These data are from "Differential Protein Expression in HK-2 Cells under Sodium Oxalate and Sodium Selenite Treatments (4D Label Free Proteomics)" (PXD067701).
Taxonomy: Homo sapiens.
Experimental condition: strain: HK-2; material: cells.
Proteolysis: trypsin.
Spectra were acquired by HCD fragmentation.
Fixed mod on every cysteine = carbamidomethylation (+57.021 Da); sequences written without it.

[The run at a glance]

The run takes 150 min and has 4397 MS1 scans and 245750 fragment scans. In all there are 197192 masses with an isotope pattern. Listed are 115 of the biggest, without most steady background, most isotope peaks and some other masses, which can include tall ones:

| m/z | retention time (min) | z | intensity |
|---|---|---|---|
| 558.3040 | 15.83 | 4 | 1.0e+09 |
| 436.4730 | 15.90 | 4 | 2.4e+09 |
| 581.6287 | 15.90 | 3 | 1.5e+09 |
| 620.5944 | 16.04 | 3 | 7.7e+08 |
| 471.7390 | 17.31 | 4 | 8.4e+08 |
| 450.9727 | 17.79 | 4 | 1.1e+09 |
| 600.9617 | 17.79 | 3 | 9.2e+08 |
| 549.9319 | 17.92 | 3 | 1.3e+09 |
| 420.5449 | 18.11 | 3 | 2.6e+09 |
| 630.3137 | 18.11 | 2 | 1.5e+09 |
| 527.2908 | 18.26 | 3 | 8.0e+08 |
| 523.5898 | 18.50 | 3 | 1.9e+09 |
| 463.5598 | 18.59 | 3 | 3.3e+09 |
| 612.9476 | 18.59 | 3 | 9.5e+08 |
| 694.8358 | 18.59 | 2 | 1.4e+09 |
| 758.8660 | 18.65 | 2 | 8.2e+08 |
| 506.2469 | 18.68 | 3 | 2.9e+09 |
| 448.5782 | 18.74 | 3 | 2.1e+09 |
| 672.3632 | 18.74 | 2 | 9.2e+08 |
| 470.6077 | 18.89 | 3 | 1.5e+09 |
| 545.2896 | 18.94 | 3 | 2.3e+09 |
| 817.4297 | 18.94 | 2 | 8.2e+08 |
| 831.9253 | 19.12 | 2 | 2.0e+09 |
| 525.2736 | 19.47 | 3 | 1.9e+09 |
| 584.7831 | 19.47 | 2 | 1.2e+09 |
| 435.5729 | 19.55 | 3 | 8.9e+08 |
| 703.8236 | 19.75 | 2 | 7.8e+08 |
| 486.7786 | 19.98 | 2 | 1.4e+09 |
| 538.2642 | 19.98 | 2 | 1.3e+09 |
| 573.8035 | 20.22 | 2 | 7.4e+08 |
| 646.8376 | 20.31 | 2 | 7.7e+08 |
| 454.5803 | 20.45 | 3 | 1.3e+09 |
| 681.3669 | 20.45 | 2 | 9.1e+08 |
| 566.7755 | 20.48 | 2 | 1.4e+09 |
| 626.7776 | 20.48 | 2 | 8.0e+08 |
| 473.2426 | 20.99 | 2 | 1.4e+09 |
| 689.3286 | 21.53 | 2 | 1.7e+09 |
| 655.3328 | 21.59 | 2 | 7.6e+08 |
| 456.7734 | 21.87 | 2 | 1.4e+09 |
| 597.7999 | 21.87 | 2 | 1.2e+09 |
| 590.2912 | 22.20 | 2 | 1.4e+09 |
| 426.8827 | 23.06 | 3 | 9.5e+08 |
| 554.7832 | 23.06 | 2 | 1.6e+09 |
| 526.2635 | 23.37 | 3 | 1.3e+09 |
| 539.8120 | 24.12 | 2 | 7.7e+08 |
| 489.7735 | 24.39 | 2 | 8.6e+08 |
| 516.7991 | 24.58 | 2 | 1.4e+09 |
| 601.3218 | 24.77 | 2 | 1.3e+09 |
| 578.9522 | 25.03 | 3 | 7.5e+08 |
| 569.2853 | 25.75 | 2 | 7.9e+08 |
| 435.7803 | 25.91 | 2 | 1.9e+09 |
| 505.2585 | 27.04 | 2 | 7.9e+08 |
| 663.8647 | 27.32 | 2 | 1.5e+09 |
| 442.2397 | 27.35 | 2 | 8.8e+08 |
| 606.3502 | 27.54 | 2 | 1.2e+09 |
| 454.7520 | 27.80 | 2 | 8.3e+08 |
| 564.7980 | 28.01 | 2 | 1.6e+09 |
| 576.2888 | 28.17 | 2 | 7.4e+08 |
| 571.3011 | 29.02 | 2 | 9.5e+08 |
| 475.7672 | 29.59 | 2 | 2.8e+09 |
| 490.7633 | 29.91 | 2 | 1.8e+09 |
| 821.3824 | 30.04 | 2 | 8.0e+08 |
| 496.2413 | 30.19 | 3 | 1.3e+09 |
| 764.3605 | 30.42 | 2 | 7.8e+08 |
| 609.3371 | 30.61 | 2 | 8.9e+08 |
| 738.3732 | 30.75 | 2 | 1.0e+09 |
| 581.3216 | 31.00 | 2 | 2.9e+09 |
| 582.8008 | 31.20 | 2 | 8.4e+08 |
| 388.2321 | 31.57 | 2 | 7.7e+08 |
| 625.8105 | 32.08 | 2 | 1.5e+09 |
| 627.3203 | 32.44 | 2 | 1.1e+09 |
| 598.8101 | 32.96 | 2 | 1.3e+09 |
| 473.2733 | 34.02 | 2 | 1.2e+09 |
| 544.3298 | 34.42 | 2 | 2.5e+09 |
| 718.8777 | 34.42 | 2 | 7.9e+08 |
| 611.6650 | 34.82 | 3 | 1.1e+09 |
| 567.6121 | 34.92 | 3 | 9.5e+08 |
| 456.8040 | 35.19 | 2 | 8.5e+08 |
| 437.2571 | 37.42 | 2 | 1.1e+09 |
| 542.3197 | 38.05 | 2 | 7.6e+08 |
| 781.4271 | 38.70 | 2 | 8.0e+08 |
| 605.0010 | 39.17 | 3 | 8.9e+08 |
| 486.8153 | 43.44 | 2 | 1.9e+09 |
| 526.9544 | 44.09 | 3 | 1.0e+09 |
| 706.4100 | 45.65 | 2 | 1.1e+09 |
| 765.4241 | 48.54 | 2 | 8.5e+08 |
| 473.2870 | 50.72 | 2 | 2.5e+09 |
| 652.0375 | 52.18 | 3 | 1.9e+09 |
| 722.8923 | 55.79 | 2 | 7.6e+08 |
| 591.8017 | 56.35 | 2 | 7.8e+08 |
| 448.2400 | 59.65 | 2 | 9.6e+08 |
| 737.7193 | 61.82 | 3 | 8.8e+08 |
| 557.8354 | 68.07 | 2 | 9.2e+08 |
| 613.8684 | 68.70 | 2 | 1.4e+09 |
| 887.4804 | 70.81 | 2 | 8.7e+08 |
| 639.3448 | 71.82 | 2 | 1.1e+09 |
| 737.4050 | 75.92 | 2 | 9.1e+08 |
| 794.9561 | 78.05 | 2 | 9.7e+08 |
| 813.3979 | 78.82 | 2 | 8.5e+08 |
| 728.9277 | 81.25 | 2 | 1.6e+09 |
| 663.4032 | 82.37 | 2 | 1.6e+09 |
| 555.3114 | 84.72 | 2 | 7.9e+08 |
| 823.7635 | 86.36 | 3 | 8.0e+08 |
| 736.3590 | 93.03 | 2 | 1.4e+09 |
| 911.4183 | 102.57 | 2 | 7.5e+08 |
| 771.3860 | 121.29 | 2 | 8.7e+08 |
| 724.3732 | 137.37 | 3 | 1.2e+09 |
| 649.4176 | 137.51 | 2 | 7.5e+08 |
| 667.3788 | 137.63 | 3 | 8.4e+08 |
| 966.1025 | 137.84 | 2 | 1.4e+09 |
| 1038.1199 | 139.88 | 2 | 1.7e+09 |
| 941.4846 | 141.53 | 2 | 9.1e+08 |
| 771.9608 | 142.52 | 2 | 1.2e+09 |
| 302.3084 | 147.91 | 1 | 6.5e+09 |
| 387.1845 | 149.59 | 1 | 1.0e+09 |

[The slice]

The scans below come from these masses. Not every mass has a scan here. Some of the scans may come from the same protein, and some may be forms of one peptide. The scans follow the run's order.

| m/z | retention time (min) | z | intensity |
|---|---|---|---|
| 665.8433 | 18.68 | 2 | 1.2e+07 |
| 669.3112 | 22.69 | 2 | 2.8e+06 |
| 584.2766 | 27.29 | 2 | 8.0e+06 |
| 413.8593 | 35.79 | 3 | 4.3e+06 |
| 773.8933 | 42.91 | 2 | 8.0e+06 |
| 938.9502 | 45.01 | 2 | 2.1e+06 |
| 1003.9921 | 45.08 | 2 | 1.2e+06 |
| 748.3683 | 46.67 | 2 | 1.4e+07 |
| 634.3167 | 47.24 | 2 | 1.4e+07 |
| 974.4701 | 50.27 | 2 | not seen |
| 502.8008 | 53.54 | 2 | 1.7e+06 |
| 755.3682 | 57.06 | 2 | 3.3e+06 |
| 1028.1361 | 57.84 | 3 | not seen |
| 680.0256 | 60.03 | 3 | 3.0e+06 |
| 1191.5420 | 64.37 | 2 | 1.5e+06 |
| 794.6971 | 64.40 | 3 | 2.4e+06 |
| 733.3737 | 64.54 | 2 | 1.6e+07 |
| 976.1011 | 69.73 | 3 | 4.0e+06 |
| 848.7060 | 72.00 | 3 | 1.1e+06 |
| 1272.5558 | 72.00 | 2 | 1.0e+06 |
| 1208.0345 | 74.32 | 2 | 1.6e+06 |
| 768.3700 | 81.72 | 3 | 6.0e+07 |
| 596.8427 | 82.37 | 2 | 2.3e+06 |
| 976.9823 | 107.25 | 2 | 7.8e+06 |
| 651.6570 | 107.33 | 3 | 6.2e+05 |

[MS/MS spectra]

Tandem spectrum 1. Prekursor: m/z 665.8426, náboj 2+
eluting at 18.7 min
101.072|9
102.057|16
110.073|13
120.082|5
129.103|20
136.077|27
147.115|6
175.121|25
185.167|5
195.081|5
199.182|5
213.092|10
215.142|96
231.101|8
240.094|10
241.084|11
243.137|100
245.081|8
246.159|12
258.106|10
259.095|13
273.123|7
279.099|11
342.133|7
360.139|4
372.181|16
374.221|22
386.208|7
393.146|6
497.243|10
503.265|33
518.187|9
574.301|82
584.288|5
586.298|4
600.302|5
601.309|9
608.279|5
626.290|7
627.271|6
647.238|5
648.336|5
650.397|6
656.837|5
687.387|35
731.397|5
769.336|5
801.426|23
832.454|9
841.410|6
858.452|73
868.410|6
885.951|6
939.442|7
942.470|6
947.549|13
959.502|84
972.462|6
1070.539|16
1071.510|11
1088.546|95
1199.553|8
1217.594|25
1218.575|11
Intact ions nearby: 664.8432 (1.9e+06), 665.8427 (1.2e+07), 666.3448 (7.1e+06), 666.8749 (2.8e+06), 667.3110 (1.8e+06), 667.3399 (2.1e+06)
Suggested sequence: IEETGNLAEQAR
Certainty: confident, 99%
Next best: none found
Source protein: Laminin subunit gamma-1 (LAMC1, P11047)
Fragment annotation:
mz,ion
175.121,y1+
246.159,y2+
374.221,y3+
503.265,y4+
574.301,y5+
687.387,y6+
801.426,y7+
858.452,y8+
959.502,y9+
1088.546,y10+
1217.594,y11+
243.137,b2+
372.181,b3+
942.470,y9-NH3+
1070.539,y10-H2O+
1071.510,y10-NH3+
626.290,b6-H2O+
627.271,b6-NH3+
215.142,a2+
656.837,p-H2O++
213.092,internal-ET-H2O
231.101,internal-ET
241.084,internal-EE-H2O
259.095,internal-EE
273.123,internal-TGN
386.208,internal-TGNL
101.072,Q immonium
102.057,E immonium

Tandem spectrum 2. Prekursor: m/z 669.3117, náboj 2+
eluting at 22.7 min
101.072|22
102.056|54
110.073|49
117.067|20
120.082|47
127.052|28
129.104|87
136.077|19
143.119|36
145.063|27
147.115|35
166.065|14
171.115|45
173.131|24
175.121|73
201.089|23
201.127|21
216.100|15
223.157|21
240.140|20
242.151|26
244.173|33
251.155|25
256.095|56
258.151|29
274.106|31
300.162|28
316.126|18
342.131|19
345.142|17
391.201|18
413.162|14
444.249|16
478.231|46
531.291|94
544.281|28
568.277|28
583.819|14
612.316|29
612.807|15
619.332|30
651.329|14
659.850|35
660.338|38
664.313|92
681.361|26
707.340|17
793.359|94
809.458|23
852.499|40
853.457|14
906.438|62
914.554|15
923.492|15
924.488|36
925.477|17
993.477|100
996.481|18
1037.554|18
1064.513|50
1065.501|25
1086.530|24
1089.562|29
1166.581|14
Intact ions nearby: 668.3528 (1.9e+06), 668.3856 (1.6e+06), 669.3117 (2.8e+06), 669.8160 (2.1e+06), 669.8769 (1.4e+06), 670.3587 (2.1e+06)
Suggested sequence: GSEASLEWSSER
Certainty: confident, 99%
Next best: none found
Source protein: Laminin subunit gamma-1 (LAMC1, P11047)
Fragment annotation:
mz,ion
175.121,y1+
391.201,y3+
478.231,y4+
664.313,y5+
793.359,y6+
906.438,y7+
993.477,y8+
1064.513,y9+
145.063,b2+
274.106,b3+
345.142,b4+
127.052,b2-H2O+
256.095,b3-H2O+
117.067,a2+
102.056,E immonium

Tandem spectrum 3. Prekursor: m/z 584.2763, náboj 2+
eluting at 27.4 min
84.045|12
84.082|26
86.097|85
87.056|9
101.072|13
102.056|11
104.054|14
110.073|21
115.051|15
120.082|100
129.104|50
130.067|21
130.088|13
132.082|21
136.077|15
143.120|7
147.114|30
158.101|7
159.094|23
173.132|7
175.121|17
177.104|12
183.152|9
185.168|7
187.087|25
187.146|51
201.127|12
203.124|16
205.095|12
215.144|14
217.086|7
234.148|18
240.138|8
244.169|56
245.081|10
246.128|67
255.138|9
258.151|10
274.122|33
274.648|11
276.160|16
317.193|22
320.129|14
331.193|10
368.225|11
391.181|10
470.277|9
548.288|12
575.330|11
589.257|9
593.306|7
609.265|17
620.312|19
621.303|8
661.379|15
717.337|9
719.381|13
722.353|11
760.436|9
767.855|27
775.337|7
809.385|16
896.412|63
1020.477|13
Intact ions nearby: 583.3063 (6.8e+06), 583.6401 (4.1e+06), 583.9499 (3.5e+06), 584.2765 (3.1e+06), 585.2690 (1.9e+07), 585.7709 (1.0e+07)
Suggested sequence: FGDEVFNDPK
Certainty: confident, 99%
Next best: none found
Source protein: Laminin subunit gamma-1 (LAMC1, P11047)
Fragment annotation:
mz,ion
147.114,y1+
244.169,y2+
620.312,y5+
719.381,y6+
1020.477,y9+
320.129,b3+
129.104,y1-H2O+
130.088,y1-NH3+
187.087,b2-H2O+
177.104,a2+
84.045,E-H2O immonium
84.082,K-NH3 immonium
87.056,N immonium
102.056,E immonium
120.082,F immonium

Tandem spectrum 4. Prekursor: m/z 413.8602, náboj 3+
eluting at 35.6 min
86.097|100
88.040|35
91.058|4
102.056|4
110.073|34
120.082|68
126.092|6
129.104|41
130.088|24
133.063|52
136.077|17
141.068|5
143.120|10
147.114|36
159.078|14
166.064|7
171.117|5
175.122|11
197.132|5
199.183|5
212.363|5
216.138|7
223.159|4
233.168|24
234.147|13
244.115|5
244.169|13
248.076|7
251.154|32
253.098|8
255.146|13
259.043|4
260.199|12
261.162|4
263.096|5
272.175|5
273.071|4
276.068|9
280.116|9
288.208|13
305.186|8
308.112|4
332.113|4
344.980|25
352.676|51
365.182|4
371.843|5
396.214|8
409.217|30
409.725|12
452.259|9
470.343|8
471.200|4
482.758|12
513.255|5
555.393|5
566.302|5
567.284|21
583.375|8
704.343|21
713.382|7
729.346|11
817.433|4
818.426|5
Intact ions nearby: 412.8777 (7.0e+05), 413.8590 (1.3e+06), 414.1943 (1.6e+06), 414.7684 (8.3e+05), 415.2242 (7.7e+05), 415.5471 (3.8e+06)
Suggested sequence: DCFLHDFASK
Certainty: confident, 99%
Next best: none found
Source protein: Syntaxin-binding protein 3 (STXBP3, O00186)
Fragment annotation:
mz,ion
147.114,y1+
234.147,y2+
305.186,y3+
452.259,y4+
567.284,y5+
704.343,y6+
352.676,y6++
817.433,y7+
409.217,y7++
482.758,y8++
276.068,b2+
129.104,y1-H2O+
130.088,y1-NH3+
216.138,y2-H2O+
88.040,a1+
248.076,a2+
141.068,internal-AS-H2O
159.078,internal-AS
223.159,internal-LH-CO
233.168,internal-FL-CO
251.154,internal-LH
253.098,internal-HD
261.162,internal-FL
280.116,internal-CF-CO
308.112,internal-CF
471.200,internal-HDFA
513.255,internal-FLHD
86.097,L/I immonium
110.073,H immonium
120.082,F immonium

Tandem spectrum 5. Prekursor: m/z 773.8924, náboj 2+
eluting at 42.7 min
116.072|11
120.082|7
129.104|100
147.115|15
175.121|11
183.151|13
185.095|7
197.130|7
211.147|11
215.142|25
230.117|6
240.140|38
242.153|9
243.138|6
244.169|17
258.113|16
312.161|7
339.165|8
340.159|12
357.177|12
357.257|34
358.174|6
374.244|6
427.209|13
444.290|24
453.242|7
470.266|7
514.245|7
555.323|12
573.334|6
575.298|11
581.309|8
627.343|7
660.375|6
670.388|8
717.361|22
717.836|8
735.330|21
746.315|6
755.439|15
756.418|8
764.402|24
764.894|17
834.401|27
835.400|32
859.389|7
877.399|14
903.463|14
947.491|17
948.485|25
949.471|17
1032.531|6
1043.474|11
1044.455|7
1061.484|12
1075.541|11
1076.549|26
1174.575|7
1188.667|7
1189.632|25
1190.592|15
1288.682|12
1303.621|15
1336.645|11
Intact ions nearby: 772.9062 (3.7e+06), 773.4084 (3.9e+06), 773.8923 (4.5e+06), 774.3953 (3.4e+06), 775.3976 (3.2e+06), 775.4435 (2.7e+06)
Suggested sequence: LPSGCFNTPSIEKP
Certainty: confident, 98%
Next best: none found
Source protein: Laminin subunit gamma-1 (LAMC1, P11047)
Fragment annotation:
mz,ion
116.072,y1+
244.169,y2+
573.334,y5+
670.388,y6+
1336.645,y12+
717.361,y13++
211.147,b2+
877.399,b8+
1061.484,b10+
1174.575,b11+
1303.621,b12+
555.323,y5-H2O+
859.389,b8-H2O+
1043.474,b10-H2O+
1044.455,b10-NH3+
183.151,a2+
764.894,p-H2O++
120.082,F immonium

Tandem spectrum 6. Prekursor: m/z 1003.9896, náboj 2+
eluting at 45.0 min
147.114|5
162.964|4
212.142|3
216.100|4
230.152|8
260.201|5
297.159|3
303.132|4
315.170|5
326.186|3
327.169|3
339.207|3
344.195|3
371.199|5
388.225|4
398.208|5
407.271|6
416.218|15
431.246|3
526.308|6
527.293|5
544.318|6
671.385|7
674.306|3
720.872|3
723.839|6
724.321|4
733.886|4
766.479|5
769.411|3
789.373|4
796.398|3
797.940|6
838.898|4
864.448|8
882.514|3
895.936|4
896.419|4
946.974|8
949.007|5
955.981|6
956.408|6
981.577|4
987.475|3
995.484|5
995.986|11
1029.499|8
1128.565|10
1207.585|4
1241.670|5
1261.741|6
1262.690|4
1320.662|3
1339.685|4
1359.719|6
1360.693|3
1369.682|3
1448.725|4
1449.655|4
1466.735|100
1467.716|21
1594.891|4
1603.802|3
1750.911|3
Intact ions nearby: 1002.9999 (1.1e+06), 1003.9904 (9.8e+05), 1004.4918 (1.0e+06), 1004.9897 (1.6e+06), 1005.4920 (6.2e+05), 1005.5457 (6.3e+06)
Suggested sequence: DRSDCLGEHLYVMVNAK
Certainty: possible, 60%
Next best: none found
Source protein: Methylosome subunit pICln (CLNS1A, P54105), if the peptide is right
Fragment annotation:
mz,ion
147.114,y1+
315.170,y3-NH3+

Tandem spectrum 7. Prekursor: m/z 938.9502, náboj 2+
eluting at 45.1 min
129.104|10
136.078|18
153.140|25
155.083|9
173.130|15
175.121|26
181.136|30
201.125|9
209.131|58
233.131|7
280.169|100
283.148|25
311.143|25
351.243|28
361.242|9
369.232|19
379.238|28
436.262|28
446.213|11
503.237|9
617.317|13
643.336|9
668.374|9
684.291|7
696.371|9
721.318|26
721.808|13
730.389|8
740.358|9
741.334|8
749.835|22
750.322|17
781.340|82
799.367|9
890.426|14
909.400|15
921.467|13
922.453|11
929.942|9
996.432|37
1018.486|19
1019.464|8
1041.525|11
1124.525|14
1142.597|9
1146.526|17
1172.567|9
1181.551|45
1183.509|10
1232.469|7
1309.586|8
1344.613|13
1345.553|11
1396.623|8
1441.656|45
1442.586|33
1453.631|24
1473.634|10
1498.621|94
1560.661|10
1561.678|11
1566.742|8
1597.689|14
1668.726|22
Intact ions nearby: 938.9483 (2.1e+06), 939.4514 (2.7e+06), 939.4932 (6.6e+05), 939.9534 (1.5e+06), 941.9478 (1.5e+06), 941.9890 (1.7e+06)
Suggested sequence: FYIGSYQQCINEAQR
Certainty: confident, 99%
Next best: none found
Source protein: Coatomer subunit epsilon (COPE, O14579)
Fragment annotation:
mz,ion
175.121,y1+
730.389,y6+
890.426,y7+
1018.486,y8+
1146.526,y9+
1309.586,y10+
1396.623,y11+
1453.631,y12+
1566.742,y13+
311.143,b2+
283.148,a2+
929.942,p-H2O++
136.078,Y immonium

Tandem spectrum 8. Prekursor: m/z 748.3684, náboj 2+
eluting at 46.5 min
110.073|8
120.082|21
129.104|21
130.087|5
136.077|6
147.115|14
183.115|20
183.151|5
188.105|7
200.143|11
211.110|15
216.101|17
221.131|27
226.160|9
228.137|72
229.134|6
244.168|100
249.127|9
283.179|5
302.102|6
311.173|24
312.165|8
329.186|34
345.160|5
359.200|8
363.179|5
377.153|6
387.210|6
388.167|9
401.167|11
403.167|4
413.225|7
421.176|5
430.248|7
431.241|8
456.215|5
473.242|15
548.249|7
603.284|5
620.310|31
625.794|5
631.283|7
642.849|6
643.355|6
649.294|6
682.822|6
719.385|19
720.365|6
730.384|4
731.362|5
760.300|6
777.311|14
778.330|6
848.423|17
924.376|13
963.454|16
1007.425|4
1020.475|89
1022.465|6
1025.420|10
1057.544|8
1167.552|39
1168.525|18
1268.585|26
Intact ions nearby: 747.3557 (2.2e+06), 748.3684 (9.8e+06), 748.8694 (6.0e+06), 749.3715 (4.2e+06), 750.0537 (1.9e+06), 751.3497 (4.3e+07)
Against scan 3, the neutral mass is about 328.18 Da heavier. The peaks in common include that scan's y1+, y2+, y5+, y6+ and y9+.
Suggested sequence: LNTFGDEVFNDPK
Certainty: confident, 99%
Next best: none found
Source protein: Laminin subunit gamma-1 (LAMC1, P11047)
Fragment annotation:
mz,ion
147.115,y1+
244.168,y2+
359.200,y3+
473.242,y4+
620.310,y5+
719.385,y6+
848.423,y7+
963.454,y8+
1020.475,y9+
1167.552,y10+
1268.585,y11+
228.137,b2+
329.186,b3+
129.104,y1-H2O+
130.087,y1-NH3+
226.160,y2-H2O+
456.215,y4-NH3+
603.284,y5-NH3+
625.794,y11-H2O++
682.822,y12-H2O++
211.110,b2-NH3+
311.173,b3-H2O+
631.283,b6-NH3+
200.143,a2+
188.105,internal-NT-CO
216.101,internal-NT
221.131,internal-TF-CO
249.127,internal-TF
302.102,internal-GDE
377.153,internal-FND
421.176,internal-TFGD
120.082,F immonium

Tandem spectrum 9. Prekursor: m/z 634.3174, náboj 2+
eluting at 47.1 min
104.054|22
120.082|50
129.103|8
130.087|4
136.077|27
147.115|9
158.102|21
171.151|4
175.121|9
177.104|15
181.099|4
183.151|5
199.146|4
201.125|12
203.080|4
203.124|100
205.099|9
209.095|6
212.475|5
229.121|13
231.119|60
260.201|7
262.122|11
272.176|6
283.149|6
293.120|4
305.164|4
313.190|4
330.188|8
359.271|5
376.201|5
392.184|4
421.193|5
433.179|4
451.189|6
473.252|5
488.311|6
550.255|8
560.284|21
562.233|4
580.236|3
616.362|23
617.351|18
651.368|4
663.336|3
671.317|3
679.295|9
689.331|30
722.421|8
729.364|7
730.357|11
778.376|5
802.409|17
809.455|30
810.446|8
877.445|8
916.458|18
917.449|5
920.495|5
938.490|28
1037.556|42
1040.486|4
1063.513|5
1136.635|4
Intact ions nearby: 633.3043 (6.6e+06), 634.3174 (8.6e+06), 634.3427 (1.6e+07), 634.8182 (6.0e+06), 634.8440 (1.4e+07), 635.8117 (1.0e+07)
Suggested sequence: GFFNLESSNPR
Certainty: confident, 99%
Next best: none found
Source protein: Laminin subunit gamma-1 (LAMC1, P11047)
Fragment annotation:
mz,ion
175.121,y1+
272.176,y2+
473.252,y4+
560.284,y5+
689.331,y6+
802.409,y7+
916.458,y8+
205.099,b2+
671.317,y6-H2O+
177.104,a2+
120.082,F immonium

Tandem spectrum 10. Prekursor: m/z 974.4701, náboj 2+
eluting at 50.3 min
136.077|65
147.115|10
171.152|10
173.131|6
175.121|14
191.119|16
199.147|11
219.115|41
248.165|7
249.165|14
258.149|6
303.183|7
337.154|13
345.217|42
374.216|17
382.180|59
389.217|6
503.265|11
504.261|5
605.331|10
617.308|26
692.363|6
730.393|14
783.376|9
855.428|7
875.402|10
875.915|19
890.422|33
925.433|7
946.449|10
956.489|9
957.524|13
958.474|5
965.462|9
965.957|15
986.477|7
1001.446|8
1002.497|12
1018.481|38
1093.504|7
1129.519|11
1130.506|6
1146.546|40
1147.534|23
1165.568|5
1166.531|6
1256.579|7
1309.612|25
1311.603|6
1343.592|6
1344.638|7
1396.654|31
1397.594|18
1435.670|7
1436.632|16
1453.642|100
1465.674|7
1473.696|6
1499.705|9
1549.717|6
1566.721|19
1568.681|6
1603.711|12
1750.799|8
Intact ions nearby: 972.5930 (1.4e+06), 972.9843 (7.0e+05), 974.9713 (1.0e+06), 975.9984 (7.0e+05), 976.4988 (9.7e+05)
Compared with scan 7, the neutral mass is about 71.04 Da heavier. Recurring here: scan 7's y1+, y6+, y7+, y8+, y9+, y10+, y12+ and y13+. Shifted by that mass: scan 7's b2+ to 382.180 (b3+ here).
Suggested sequence: AFYIGSYQQCINEAQR
Certainty: confident, 99%
Next best: none found
Source protein: Coatomer subunit epsilon (COPE, O14579)
Fragment annotation:
mz,ion
175.121,y1+
303.183,y2+
374.216,y3+
503.265,y4+
617.308,y5+
730.393,y6+
890.422,y7+
1018.481,y8+
1146.546,y9+
1309.612,y10+
1396.654,y11+
1453.642,y12+
1566.721,y13+
219.115,b2+
382.180,b3+
1001.446,y8-NH3+
1129.519,y9-NH3+
1435.670,y12-H2O+
1436.632,y12-NH3+
1549.717,y13-NH3+
191.119,a2+
965.462,p-H2O++
965.957,p-NH3++
258.149,internal-IGS
136.077,Y immonium

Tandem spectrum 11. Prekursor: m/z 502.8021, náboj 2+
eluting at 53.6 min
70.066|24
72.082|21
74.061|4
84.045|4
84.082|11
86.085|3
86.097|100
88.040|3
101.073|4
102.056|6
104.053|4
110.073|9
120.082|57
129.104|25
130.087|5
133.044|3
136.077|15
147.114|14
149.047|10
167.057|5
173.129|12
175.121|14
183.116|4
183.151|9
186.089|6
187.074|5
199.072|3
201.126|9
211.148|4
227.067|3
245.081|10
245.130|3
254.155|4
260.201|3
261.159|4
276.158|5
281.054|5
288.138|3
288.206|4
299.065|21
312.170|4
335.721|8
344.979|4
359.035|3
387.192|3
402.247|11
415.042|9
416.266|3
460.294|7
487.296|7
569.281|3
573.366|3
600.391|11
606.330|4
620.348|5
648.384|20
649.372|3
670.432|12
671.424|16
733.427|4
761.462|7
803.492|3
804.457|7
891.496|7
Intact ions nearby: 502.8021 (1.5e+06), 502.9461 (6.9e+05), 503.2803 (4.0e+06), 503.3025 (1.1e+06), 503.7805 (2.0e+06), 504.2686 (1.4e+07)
Suggested sequence: LSALTQLMK
Certainty: likely, 80%
Next best: none found
Source protein: Syntaxin-binding protein 3 (STXBP3, O00186), if the peptide is right
Fragment annotation:
mz,ion
147.114,y1+
620.348,y5+
733.427,y6+
804.457,y7+
891.496,y8+
201.126,b2+
129.104,y1-H2O+
130.087,y1-NH3+
183.116,b2-H2O+
173.129,a2+
74.061,T immonium
84.045,Q-NH3 immonium
84.082,K-NH3 immonium
86.097,L/I immonium
101.073,Q immonium
104.053,M immonium

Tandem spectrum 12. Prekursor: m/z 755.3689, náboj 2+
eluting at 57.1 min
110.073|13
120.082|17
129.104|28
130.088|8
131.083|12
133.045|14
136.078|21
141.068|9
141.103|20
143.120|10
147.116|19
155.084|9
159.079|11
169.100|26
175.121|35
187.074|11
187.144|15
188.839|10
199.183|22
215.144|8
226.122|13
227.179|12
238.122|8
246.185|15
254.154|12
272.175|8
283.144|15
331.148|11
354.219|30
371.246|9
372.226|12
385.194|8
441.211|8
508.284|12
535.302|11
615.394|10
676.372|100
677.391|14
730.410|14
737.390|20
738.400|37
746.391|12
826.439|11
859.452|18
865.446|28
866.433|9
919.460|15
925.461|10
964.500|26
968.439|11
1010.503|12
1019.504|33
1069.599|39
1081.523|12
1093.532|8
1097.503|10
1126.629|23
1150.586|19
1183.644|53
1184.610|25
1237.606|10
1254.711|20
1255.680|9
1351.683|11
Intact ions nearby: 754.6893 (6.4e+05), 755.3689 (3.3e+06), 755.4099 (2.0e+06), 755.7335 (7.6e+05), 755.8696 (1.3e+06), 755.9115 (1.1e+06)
Suggested sequence: ASGGSGEVDELFDVK
Certainty: confident, 99%
Next best: none found
Source protein: Coatomer subunit epsilon (COPE, O14579)
Fragment annotation:
mz,ion
147.116,y1+
246.185,y2+
508.284,y4+
865.446,y7+
964.500,y8+
1093.532,y9+
1150.586,y10+
1237.606,y11+
1351.683,y13+
159.079,b2+
129.104,y1-H2O+
130.088,y1-NH3+
141.068,b2-H2O+
131.083,a2+
120.082,F immonium

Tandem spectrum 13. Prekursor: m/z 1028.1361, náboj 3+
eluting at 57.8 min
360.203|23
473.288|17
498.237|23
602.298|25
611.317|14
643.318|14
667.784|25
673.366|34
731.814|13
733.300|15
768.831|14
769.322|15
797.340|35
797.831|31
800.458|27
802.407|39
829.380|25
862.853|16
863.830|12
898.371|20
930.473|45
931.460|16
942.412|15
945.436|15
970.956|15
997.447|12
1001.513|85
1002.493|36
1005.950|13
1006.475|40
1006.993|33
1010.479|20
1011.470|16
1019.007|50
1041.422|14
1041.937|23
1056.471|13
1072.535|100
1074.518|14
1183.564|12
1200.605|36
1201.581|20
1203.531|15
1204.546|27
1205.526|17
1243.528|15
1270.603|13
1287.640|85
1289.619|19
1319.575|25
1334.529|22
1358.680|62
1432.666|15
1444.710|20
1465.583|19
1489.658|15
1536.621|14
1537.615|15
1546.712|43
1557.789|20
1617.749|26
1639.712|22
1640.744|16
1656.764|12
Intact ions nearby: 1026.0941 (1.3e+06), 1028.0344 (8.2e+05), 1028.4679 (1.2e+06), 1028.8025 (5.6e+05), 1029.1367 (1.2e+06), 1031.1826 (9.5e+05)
Suggested sequence: RKQDDADQDMMMAGMASQAAQEAEINAR
Certainty: confident, 99%
Next best: none found
Source protein: Laminin subunit gamma-1 (LAMC1, P11047)
Fragment annotation:
mz,ion
360.203,y3+
473.288,y4+
673.366,y6+
802.407,y7+
930.473,y8+
1001.513,y9+
1072.535,y10+
1200.605,y11+
1287.640,y12+
1358.680,y13+
1546.712,y15+
1617.749,y16+
1005.950,y19++
643.318,b5+
829.380,b7+
1334.529,b11+
667.784,b11++
1465.583,b12+
733.300,b12++
1536.621,b13+
797.340,b14++
862.853,b15++
898.371,b16++
1041.422,b19++
1183.564,y11-NH3+
1270.603,y12-NH3+
997.447,y19-NH3++
1537.615,b13+ isotope

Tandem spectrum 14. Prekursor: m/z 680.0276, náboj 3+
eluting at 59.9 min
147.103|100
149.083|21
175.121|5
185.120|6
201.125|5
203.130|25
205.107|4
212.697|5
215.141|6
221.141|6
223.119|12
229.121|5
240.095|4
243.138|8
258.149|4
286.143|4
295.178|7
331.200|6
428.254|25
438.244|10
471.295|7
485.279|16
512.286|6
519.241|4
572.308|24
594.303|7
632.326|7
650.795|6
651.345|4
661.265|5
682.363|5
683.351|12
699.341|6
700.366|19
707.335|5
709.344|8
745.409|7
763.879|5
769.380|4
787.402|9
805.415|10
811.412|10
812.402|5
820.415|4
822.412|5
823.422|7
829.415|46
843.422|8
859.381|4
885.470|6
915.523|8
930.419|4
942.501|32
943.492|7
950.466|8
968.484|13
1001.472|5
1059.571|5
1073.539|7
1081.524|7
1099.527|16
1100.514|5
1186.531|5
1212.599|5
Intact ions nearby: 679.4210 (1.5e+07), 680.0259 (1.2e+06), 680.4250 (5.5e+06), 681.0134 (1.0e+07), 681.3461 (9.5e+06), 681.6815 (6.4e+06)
Suggested sequence: SPTLLLLNGQAACHMAQGR
Certainty: probable, 90%
Next best: none found
Source protein: Coatomer subunit epsilon (COPE, O14579)
Fragment annotation:
mz,ion
175.121,y1+
699.341,y6+
859.381,y7+
930.419,y8+
1186.531,y11+
650.795,y12++
707.335,y13++
763.879,y14++
820.415,y15++
286.143,b3+
258.149,a3+

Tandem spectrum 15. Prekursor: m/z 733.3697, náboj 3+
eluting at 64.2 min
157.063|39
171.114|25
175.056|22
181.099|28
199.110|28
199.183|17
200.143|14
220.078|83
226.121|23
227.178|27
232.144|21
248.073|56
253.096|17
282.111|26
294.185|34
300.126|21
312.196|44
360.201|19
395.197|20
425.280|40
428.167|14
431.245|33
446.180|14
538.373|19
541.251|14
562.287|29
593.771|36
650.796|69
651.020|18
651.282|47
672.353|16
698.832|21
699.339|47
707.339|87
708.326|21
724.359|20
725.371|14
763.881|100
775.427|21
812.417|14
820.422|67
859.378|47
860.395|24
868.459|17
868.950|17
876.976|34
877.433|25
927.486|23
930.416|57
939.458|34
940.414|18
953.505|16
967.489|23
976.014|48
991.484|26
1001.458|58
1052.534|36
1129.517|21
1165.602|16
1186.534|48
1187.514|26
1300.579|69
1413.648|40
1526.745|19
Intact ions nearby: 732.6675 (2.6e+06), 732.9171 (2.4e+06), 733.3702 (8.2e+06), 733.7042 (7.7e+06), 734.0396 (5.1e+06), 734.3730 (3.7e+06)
Compared with scan 14, the neutral mass is about 160.03 Da heavier. Recurring here: that scan's y6+, y7+, y8+, y11+, y12++, y13++, y14++ and y15++. Shifted by that mass: that scan's b3+ to 446.180 (b4+ here).
Suggested sequence: CSPTLLLLNGQAACHMAQGR
Certainty: confident, 99%
Next best: none found
Source protein: Coatomer subunit epsilon (COPE, O14579)
Fragment annotation:
mz,ion
232.144,y2+
360.201,y3+
431.245,y4+
562.287,y5+
699.339,y6+
859.378,y7+
930.416,y8+
1001.458,y9+
1129.517,y10+
1186.534,y11+
593.771,y11++
1300.579,y12+
650.796,y12++
1413.648,y13+
707.339,y13++
1526.745,y14+
763.881,y14++
820.422,y15++
876.976,y16++
927.486,y17++
976.014,y18++
248.073,b2+
446.180,b4+
672.353,b6+
698.832,y13-NH3++
868.459,y16-NH3++
967.489,y18-NH3++
428.167,b4-H2O+
541.251,b5-H2O+
220.078,a2+
171.114,internal-PT-CO
181.099,internal-PT-H2O
199.110,internal-PT
199.183,internal-LL-CO
227.178,internal-LL
294.185,internal-PTL-H2O
312.196,internal-PTL
425.280,internal-PTLL

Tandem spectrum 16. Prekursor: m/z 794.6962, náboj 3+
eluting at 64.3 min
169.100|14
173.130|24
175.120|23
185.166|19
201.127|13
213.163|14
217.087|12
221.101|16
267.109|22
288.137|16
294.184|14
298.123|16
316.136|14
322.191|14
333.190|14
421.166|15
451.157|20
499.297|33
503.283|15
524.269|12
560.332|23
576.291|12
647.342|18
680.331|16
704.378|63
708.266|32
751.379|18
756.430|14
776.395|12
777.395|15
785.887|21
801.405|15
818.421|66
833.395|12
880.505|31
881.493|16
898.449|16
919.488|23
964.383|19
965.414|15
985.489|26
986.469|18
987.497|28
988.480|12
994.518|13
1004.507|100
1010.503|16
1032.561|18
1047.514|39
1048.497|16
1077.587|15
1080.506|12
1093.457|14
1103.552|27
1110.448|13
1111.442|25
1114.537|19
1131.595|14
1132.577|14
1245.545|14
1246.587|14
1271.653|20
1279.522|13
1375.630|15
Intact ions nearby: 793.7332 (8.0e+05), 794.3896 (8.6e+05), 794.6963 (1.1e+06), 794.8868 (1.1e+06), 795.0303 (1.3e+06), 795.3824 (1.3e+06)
Suggested sequence: EWPYCSQCPAVWNGSGAVSAR
Certainty: probable, 90%
Next best: none found
Source protein: Syntaxin-binding protein 3 (STXBP3, O00186)
Fragment annotation:
mz,ion
175.120,y1+
333.190,y3+
647.342,y7+
704.378,y8+
818.421,y9+
1004.507,y10+
1103.552,y11+
1271.653,y13+
316.136,b2+
801.405,y9-NH3+
986.469,y10-H2O+
298.123,b2-H2O+
288.137,a2+

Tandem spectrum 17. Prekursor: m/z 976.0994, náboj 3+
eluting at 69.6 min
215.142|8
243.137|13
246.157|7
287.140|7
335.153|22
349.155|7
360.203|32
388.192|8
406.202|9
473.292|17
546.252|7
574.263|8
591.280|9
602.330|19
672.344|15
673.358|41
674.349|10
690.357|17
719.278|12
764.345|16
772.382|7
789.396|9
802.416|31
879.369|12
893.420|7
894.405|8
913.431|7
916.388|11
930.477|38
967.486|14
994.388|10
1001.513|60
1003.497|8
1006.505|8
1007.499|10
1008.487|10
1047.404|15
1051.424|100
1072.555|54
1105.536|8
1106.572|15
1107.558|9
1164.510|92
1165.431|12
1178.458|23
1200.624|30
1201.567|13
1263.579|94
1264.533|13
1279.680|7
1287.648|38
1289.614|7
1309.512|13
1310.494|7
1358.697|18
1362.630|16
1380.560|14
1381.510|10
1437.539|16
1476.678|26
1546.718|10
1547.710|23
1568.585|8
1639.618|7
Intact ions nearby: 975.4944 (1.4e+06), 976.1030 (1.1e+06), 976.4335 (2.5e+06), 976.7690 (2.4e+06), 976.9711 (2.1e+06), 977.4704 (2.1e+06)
Compared with scan 13, this peptide measures about 156.11 Da lighter. Shared peaks include scan 13's y7+, y8+, y9+, y10+, y11+, y12+, y13+ and y15+. Moved by the same mass, divided by the ion's charge: that scan's b14++ to 719.278 (b13++ here).
Suggested sequence: KQDDADQDMMMAGMASQAAQEAEINAR
Certainty: confident, 99%
Next best: none found
Source protein: Laminin subunit gamma-1 (LAMC1, P11047)
Fragment annotation:
mz,ion
246.157,y2+
360.203,y3+
473.292,y4+
602.330,y5+
673.358,y6+
802.416,y7+
930.477,y8+
1001.513,y9+
1072.555,y10+
1200.624,y11+
1287.648,y12+
1358.697,y13+
1546.718,y15+
916.388,b8+
1047.404,b9+
1178.458,b10+
1309.512,b11+
1437.539,b13+
719.278,b13++
1568.585,b14+
1639.618,b15+
913.431,y8-NH3+

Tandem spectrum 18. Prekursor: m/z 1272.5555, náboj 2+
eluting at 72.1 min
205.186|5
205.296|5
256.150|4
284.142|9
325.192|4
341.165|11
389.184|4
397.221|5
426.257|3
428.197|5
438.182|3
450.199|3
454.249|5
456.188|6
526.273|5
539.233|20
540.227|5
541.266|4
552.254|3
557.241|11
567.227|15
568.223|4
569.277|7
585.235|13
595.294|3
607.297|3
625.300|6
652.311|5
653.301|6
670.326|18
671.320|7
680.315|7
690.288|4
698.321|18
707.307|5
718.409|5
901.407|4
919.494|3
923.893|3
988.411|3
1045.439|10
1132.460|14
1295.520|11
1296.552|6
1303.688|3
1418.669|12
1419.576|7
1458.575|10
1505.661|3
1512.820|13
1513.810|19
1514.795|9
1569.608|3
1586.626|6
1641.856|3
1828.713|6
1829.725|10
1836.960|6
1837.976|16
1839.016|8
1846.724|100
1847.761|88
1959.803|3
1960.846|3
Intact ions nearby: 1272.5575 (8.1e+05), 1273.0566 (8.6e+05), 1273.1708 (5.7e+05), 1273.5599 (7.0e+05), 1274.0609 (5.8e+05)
Suggested sequence: EDGPWIPYQYYSGSCENTYSK
Certainty: probable, 90%
Next best: none found
Source protein: Laminin subunit gamma-1 (LAMC1, P11047)
Fragment annotation:
mz,ion
988.411,y8+
1045.439,y9+
1132.460,y10+
1295.520,y11+
1458.575,y12+
1586.626,y13+
1846.724,y15+
923.893,y15++
585.235,b5+
698.321,b6+
1569.608,y13-NH3+
1828.713,y15-H2O+
1829.725,y15-NH3+
567.227,b5-H2O+
680.315,b6-H2O+
557.241,a5+
670.326,a6+
389.184,internal-PYQ
454.249,internal-GPWI
456.188,internal-DGPW

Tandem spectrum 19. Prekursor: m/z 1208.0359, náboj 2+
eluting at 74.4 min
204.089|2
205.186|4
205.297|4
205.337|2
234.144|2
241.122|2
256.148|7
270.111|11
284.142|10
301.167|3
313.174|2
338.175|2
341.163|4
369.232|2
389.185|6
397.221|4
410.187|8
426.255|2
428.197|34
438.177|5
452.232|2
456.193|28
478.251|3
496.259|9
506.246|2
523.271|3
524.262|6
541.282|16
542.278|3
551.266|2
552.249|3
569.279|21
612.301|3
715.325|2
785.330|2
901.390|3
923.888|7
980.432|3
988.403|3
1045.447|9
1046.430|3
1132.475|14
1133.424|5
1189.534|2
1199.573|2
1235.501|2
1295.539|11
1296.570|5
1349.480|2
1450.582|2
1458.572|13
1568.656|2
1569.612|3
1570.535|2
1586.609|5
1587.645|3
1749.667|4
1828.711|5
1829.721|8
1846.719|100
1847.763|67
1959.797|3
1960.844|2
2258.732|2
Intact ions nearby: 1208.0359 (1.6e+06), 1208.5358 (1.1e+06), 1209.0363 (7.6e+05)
Relative to scan 18, the neutral mass is about 129.04 Da lighter. Shared peaks include that scan's y8+, y9+, y10+, y11+, y12+ and y15++. Shifted by that mass: scan 18's b5+ to 456.193 (b4+ here), b6+ to 569.279 (b5+ here).
Suggested sequence: DGPWIPYQYYSGSCENTYSK
Certainty: confident, 99%
Next best: none found
Source protein: Laminin subunit gamma-1 (LAMC1, P11047)
Fragment annotation:
mz,ion
234.144,y2+
612.301,y5+
901.390,y7+
988.403,y8+
1045.447,y9+
1132.475,y10+
1295.539,y11+
1458.572,y12+
923.888,y15++
980.432,y16++
270.111,b3+
456.193,b4+
569.279,b5+
1568.656,y13-H2O+
1569.612,y13-NH3+
785.330,y13-NH3++
1829.721,y15-NH3+
438.177,b4-H2O+
551.266,b5-H2O+
428.197,a4+
541.282,a5+
341.163,internal-GPW
389.185,internal-PYQ
552.249,internal-PYQY

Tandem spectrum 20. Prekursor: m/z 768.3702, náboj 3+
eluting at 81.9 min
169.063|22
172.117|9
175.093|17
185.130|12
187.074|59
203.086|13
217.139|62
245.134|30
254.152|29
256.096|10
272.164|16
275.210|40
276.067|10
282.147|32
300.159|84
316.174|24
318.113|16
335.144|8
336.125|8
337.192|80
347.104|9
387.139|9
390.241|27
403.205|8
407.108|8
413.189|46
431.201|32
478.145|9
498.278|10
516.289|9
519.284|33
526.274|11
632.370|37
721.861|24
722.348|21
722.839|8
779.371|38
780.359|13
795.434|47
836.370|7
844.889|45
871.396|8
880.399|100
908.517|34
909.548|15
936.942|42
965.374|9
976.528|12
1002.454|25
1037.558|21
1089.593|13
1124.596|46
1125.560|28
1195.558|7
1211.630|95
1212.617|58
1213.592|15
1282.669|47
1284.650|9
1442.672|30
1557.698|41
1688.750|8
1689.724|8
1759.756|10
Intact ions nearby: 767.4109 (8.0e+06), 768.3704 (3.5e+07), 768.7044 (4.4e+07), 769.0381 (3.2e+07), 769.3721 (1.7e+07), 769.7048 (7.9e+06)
Suggested sequence: not identified

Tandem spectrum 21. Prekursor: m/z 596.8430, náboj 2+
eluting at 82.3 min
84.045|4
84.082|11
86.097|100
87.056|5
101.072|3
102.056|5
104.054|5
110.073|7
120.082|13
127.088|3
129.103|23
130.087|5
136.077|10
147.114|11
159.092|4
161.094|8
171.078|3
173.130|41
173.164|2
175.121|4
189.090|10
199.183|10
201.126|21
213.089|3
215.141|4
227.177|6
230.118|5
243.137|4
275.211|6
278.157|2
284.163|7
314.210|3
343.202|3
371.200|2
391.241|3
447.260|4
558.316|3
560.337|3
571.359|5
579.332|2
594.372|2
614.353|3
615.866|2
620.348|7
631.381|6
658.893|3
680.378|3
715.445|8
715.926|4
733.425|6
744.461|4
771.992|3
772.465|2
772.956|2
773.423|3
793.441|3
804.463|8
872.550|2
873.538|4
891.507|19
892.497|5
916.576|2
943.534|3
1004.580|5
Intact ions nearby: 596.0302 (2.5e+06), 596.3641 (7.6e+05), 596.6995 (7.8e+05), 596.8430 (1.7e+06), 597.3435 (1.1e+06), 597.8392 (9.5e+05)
Suggested sequence: TSLSALTQLMK
Certainty: confident, 99%
Next best: none found
Source protein: Syntaxin-binding protein 3 (STXBP3, O00186)
Fragment annotation:
mz,ion
147.114,y1+
278.157,y2+
391.241,y3+
620.348,y5+
733.425,y6+
804.463,y7+
891.507,y8+
1004.580,y9+
189.090,b2+
129.103,y1-H2O+
130.087,y1-NH3+
171.078,b2-H2O+
284.163,b3-H2O+
371.200,b4-H2O+
161.094,a2+
173.130,internal-SL-CO
201.126,internal-SL
215.141,internal-LT
343.202,internal-LTQ
84.045,Q-NH3 immonium
84.082,K-NH3 immonium
86.097,L/I immonium
101.072,Q immonium
104.054,M immonium

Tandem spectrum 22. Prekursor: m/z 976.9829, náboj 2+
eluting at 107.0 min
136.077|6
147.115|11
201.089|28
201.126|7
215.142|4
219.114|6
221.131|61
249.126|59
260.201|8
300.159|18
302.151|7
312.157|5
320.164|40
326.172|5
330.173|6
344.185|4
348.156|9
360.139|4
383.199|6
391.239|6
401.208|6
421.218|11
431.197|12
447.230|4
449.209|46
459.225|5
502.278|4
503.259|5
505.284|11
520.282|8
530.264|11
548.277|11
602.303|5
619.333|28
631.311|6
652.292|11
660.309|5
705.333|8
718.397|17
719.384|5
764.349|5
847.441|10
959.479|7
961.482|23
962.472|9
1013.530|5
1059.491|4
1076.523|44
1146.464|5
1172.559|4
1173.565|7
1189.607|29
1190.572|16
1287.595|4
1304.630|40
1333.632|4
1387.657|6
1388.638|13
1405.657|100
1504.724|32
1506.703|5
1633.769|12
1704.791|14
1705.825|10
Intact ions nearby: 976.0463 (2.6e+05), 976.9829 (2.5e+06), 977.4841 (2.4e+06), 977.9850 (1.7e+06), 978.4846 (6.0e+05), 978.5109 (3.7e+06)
Suggested sequence: TFAEVTDLDNEVNNMLK
Certainty: confident, 99%
Next best: none found
Source protein: Laminin subunit gamma-1 (LAMC1, P11047)
Fragment annotation:
mz,ion
147.115,y1+
260.201,y2+
391.239,y3+
505.284,y4+
619.333,y5+
718.397,y6+
847.441,y7+
961.482,y8+
1076.523,y9+
1189.607,y10+
1304.630,y11+
1405.657,y12+
1504.724,y13+
1633.769,y14+
1704.791,y15+
249.126,b2+
320.164,b3+
449.209,b4+
548.277,b5+
764.349,b7+
602.303,y5-NH3+
1059.491,y9-NH3+
1172.559,y10-NH3+
1287.595,y11-NH3+
1387.657,y12-H2O+
1388.638,y12-NH3+
302.151,b3-H2O+
431.197,b4-H2O+
530.264,b5-H2O+
631.311,b6-H2O+
221.131,a2+
520.282,a5+
201.089,internal-AE
201.126,internal-VT
219.114,internal-FA
300.159,internal-AEV
348.156,internal-FAE
360.139,internal-NNM
401.208,internal-AEVT
447.230,internal-FAEV

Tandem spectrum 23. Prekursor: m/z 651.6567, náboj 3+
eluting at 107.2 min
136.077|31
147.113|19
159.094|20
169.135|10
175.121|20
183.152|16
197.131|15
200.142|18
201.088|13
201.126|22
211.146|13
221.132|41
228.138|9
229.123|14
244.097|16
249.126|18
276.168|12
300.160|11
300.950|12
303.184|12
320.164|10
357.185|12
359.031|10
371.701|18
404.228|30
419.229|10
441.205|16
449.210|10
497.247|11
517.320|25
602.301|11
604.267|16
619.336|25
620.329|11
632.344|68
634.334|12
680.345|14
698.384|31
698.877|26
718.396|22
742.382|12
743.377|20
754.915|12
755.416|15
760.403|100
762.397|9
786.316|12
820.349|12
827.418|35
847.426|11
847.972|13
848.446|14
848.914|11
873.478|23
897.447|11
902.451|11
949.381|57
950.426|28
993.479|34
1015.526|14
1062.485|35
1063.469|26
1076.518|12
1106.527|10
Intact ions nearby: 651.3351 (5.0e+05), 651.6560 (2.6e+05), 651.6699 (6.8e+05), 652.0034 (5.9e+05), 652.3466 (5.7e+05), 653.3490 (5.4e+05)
Same neutral mass as scan 22, in a different charge state and at about the same time. Shared peaks include that scan's b2+, b3+, b4+, y1+, y5+, y6+, y7+ and y9+.
Suggested sequence: TFAEVTDLDNEVNNMLK
Certainty: probable, 90%
Next best: none found
Source protein: Laminin subunit gamma-1 (LAMC1, P11047)
Fragment annotation:
mz,ion
147.113,y1+
619.336,y5+
718.396,y6+
847.426,y7+
1076.518,y9+
249.126,b2+
320.164,b3+
449.210,b4+
1106.527,b10+
602.301,y5-NH3+
221.132,a2+

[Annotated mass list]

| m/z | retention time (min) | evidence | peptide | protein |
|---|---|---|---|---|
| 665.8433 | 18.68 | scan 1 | IEETGNLAEQAR | LAMC1 |
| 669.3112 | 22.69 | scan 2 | GSEASLEWSSER | LAMC1 |
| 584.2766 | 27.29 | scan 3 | FGDEVFNDPK | LAMC1 |
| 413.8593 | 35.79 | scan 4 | DCFLHDFASK | STXBP3 |
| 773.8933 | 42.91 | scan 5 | LPSGCFNTPSIEKP | LAMC1 |
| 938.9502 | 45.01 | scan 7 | FYIGSYQQCINEAQR | COPE |
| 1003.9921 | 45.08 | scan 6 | DRSDCLGEHLYVMVNAK (uncertain) | CLNS1A, if the peptide is right |
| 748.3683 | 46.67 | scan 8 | LNTFGDEVFNDPK | LAMC1 |
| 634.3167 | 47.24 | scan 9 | GFFNLESSNPR | LAMC1 |
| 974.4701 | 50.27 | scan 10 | AFYIGSYQQCINEAQR | COPE |
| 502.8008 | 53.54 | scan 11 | LSALTQLMK (uncertain) | STXBP3, if the peptide is right |
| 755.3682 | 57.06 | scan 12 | ASGGSGEVDELFDVK | COPE |
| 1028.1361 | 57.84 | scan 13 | RKQDDADQDMMMAGMASQAAQEAEINAR | LAMC1 |
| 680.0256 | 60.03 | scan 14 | SPTLLLLNGQAACHMAQGR | COPE |
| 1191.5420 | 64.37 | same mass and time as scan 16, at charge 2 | EWPYCSQCPAVWNGSGAVSAR | STXBP3 |
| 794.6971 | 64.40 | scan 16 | EWPYCSQCPAVWNGSGAVSAR | STXBP3 |
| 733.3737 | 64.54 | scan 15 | CSPTLLLLNGQAACHMAQGR | COPE |
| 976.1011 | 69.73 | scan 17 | KQDDADQDMMMAGMASQAAQEAEINAR | LAMC1 |
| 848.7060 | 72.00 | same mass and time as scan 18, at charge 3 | EDGPWIPYQYYSGSCENTYSK | LAMC1 |
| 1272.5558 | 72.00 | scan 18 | EDGPWIPYQYYSGSCENTYSK | LAMC1 |
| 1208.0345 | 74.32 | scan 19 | DGPWIPYQYYSGSCENTYSK | LAMC1 |
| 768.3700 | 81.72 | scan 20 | unassigned | - |
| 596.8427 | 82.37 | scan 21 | TSLSALTQLMK | STXBP3 |
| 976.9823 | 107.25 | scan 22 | TFAEVTDLDNEVNNMLK | LAMC1 |
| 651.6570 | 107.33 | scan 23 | TFAEVTDLDNEVNNMLK | LAMC1 |

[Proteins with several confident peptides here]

- Scans 1, 2, 3, 5, 8, 9, 13, 17, 18, 19, 22 and 23: 11 peptides of Laminin subunit gamma-1 (LAMC1, P11047). These scans cover residues 168-188, 256-268, 480-490, 533-544, 1124-1135, 1450-1466, 1477-1504 and 1596-1609 of its 1609 residues.
- Scans 4, 16 and 21: 3 peptides of Syntaxin-binding protein 3 (STXBP3, O00186). These scans cover residues 89-98, 322-332 and 494-514 of its 592 residues. Scan 11 may belong here too.
- Scans 7, 10, 12, 14 and 15: 5 peptides of Coatomer subunit epsilon (COPE, O14579). These scans cover residues 9-23, 25-40 and 212-231 of its 308 residues.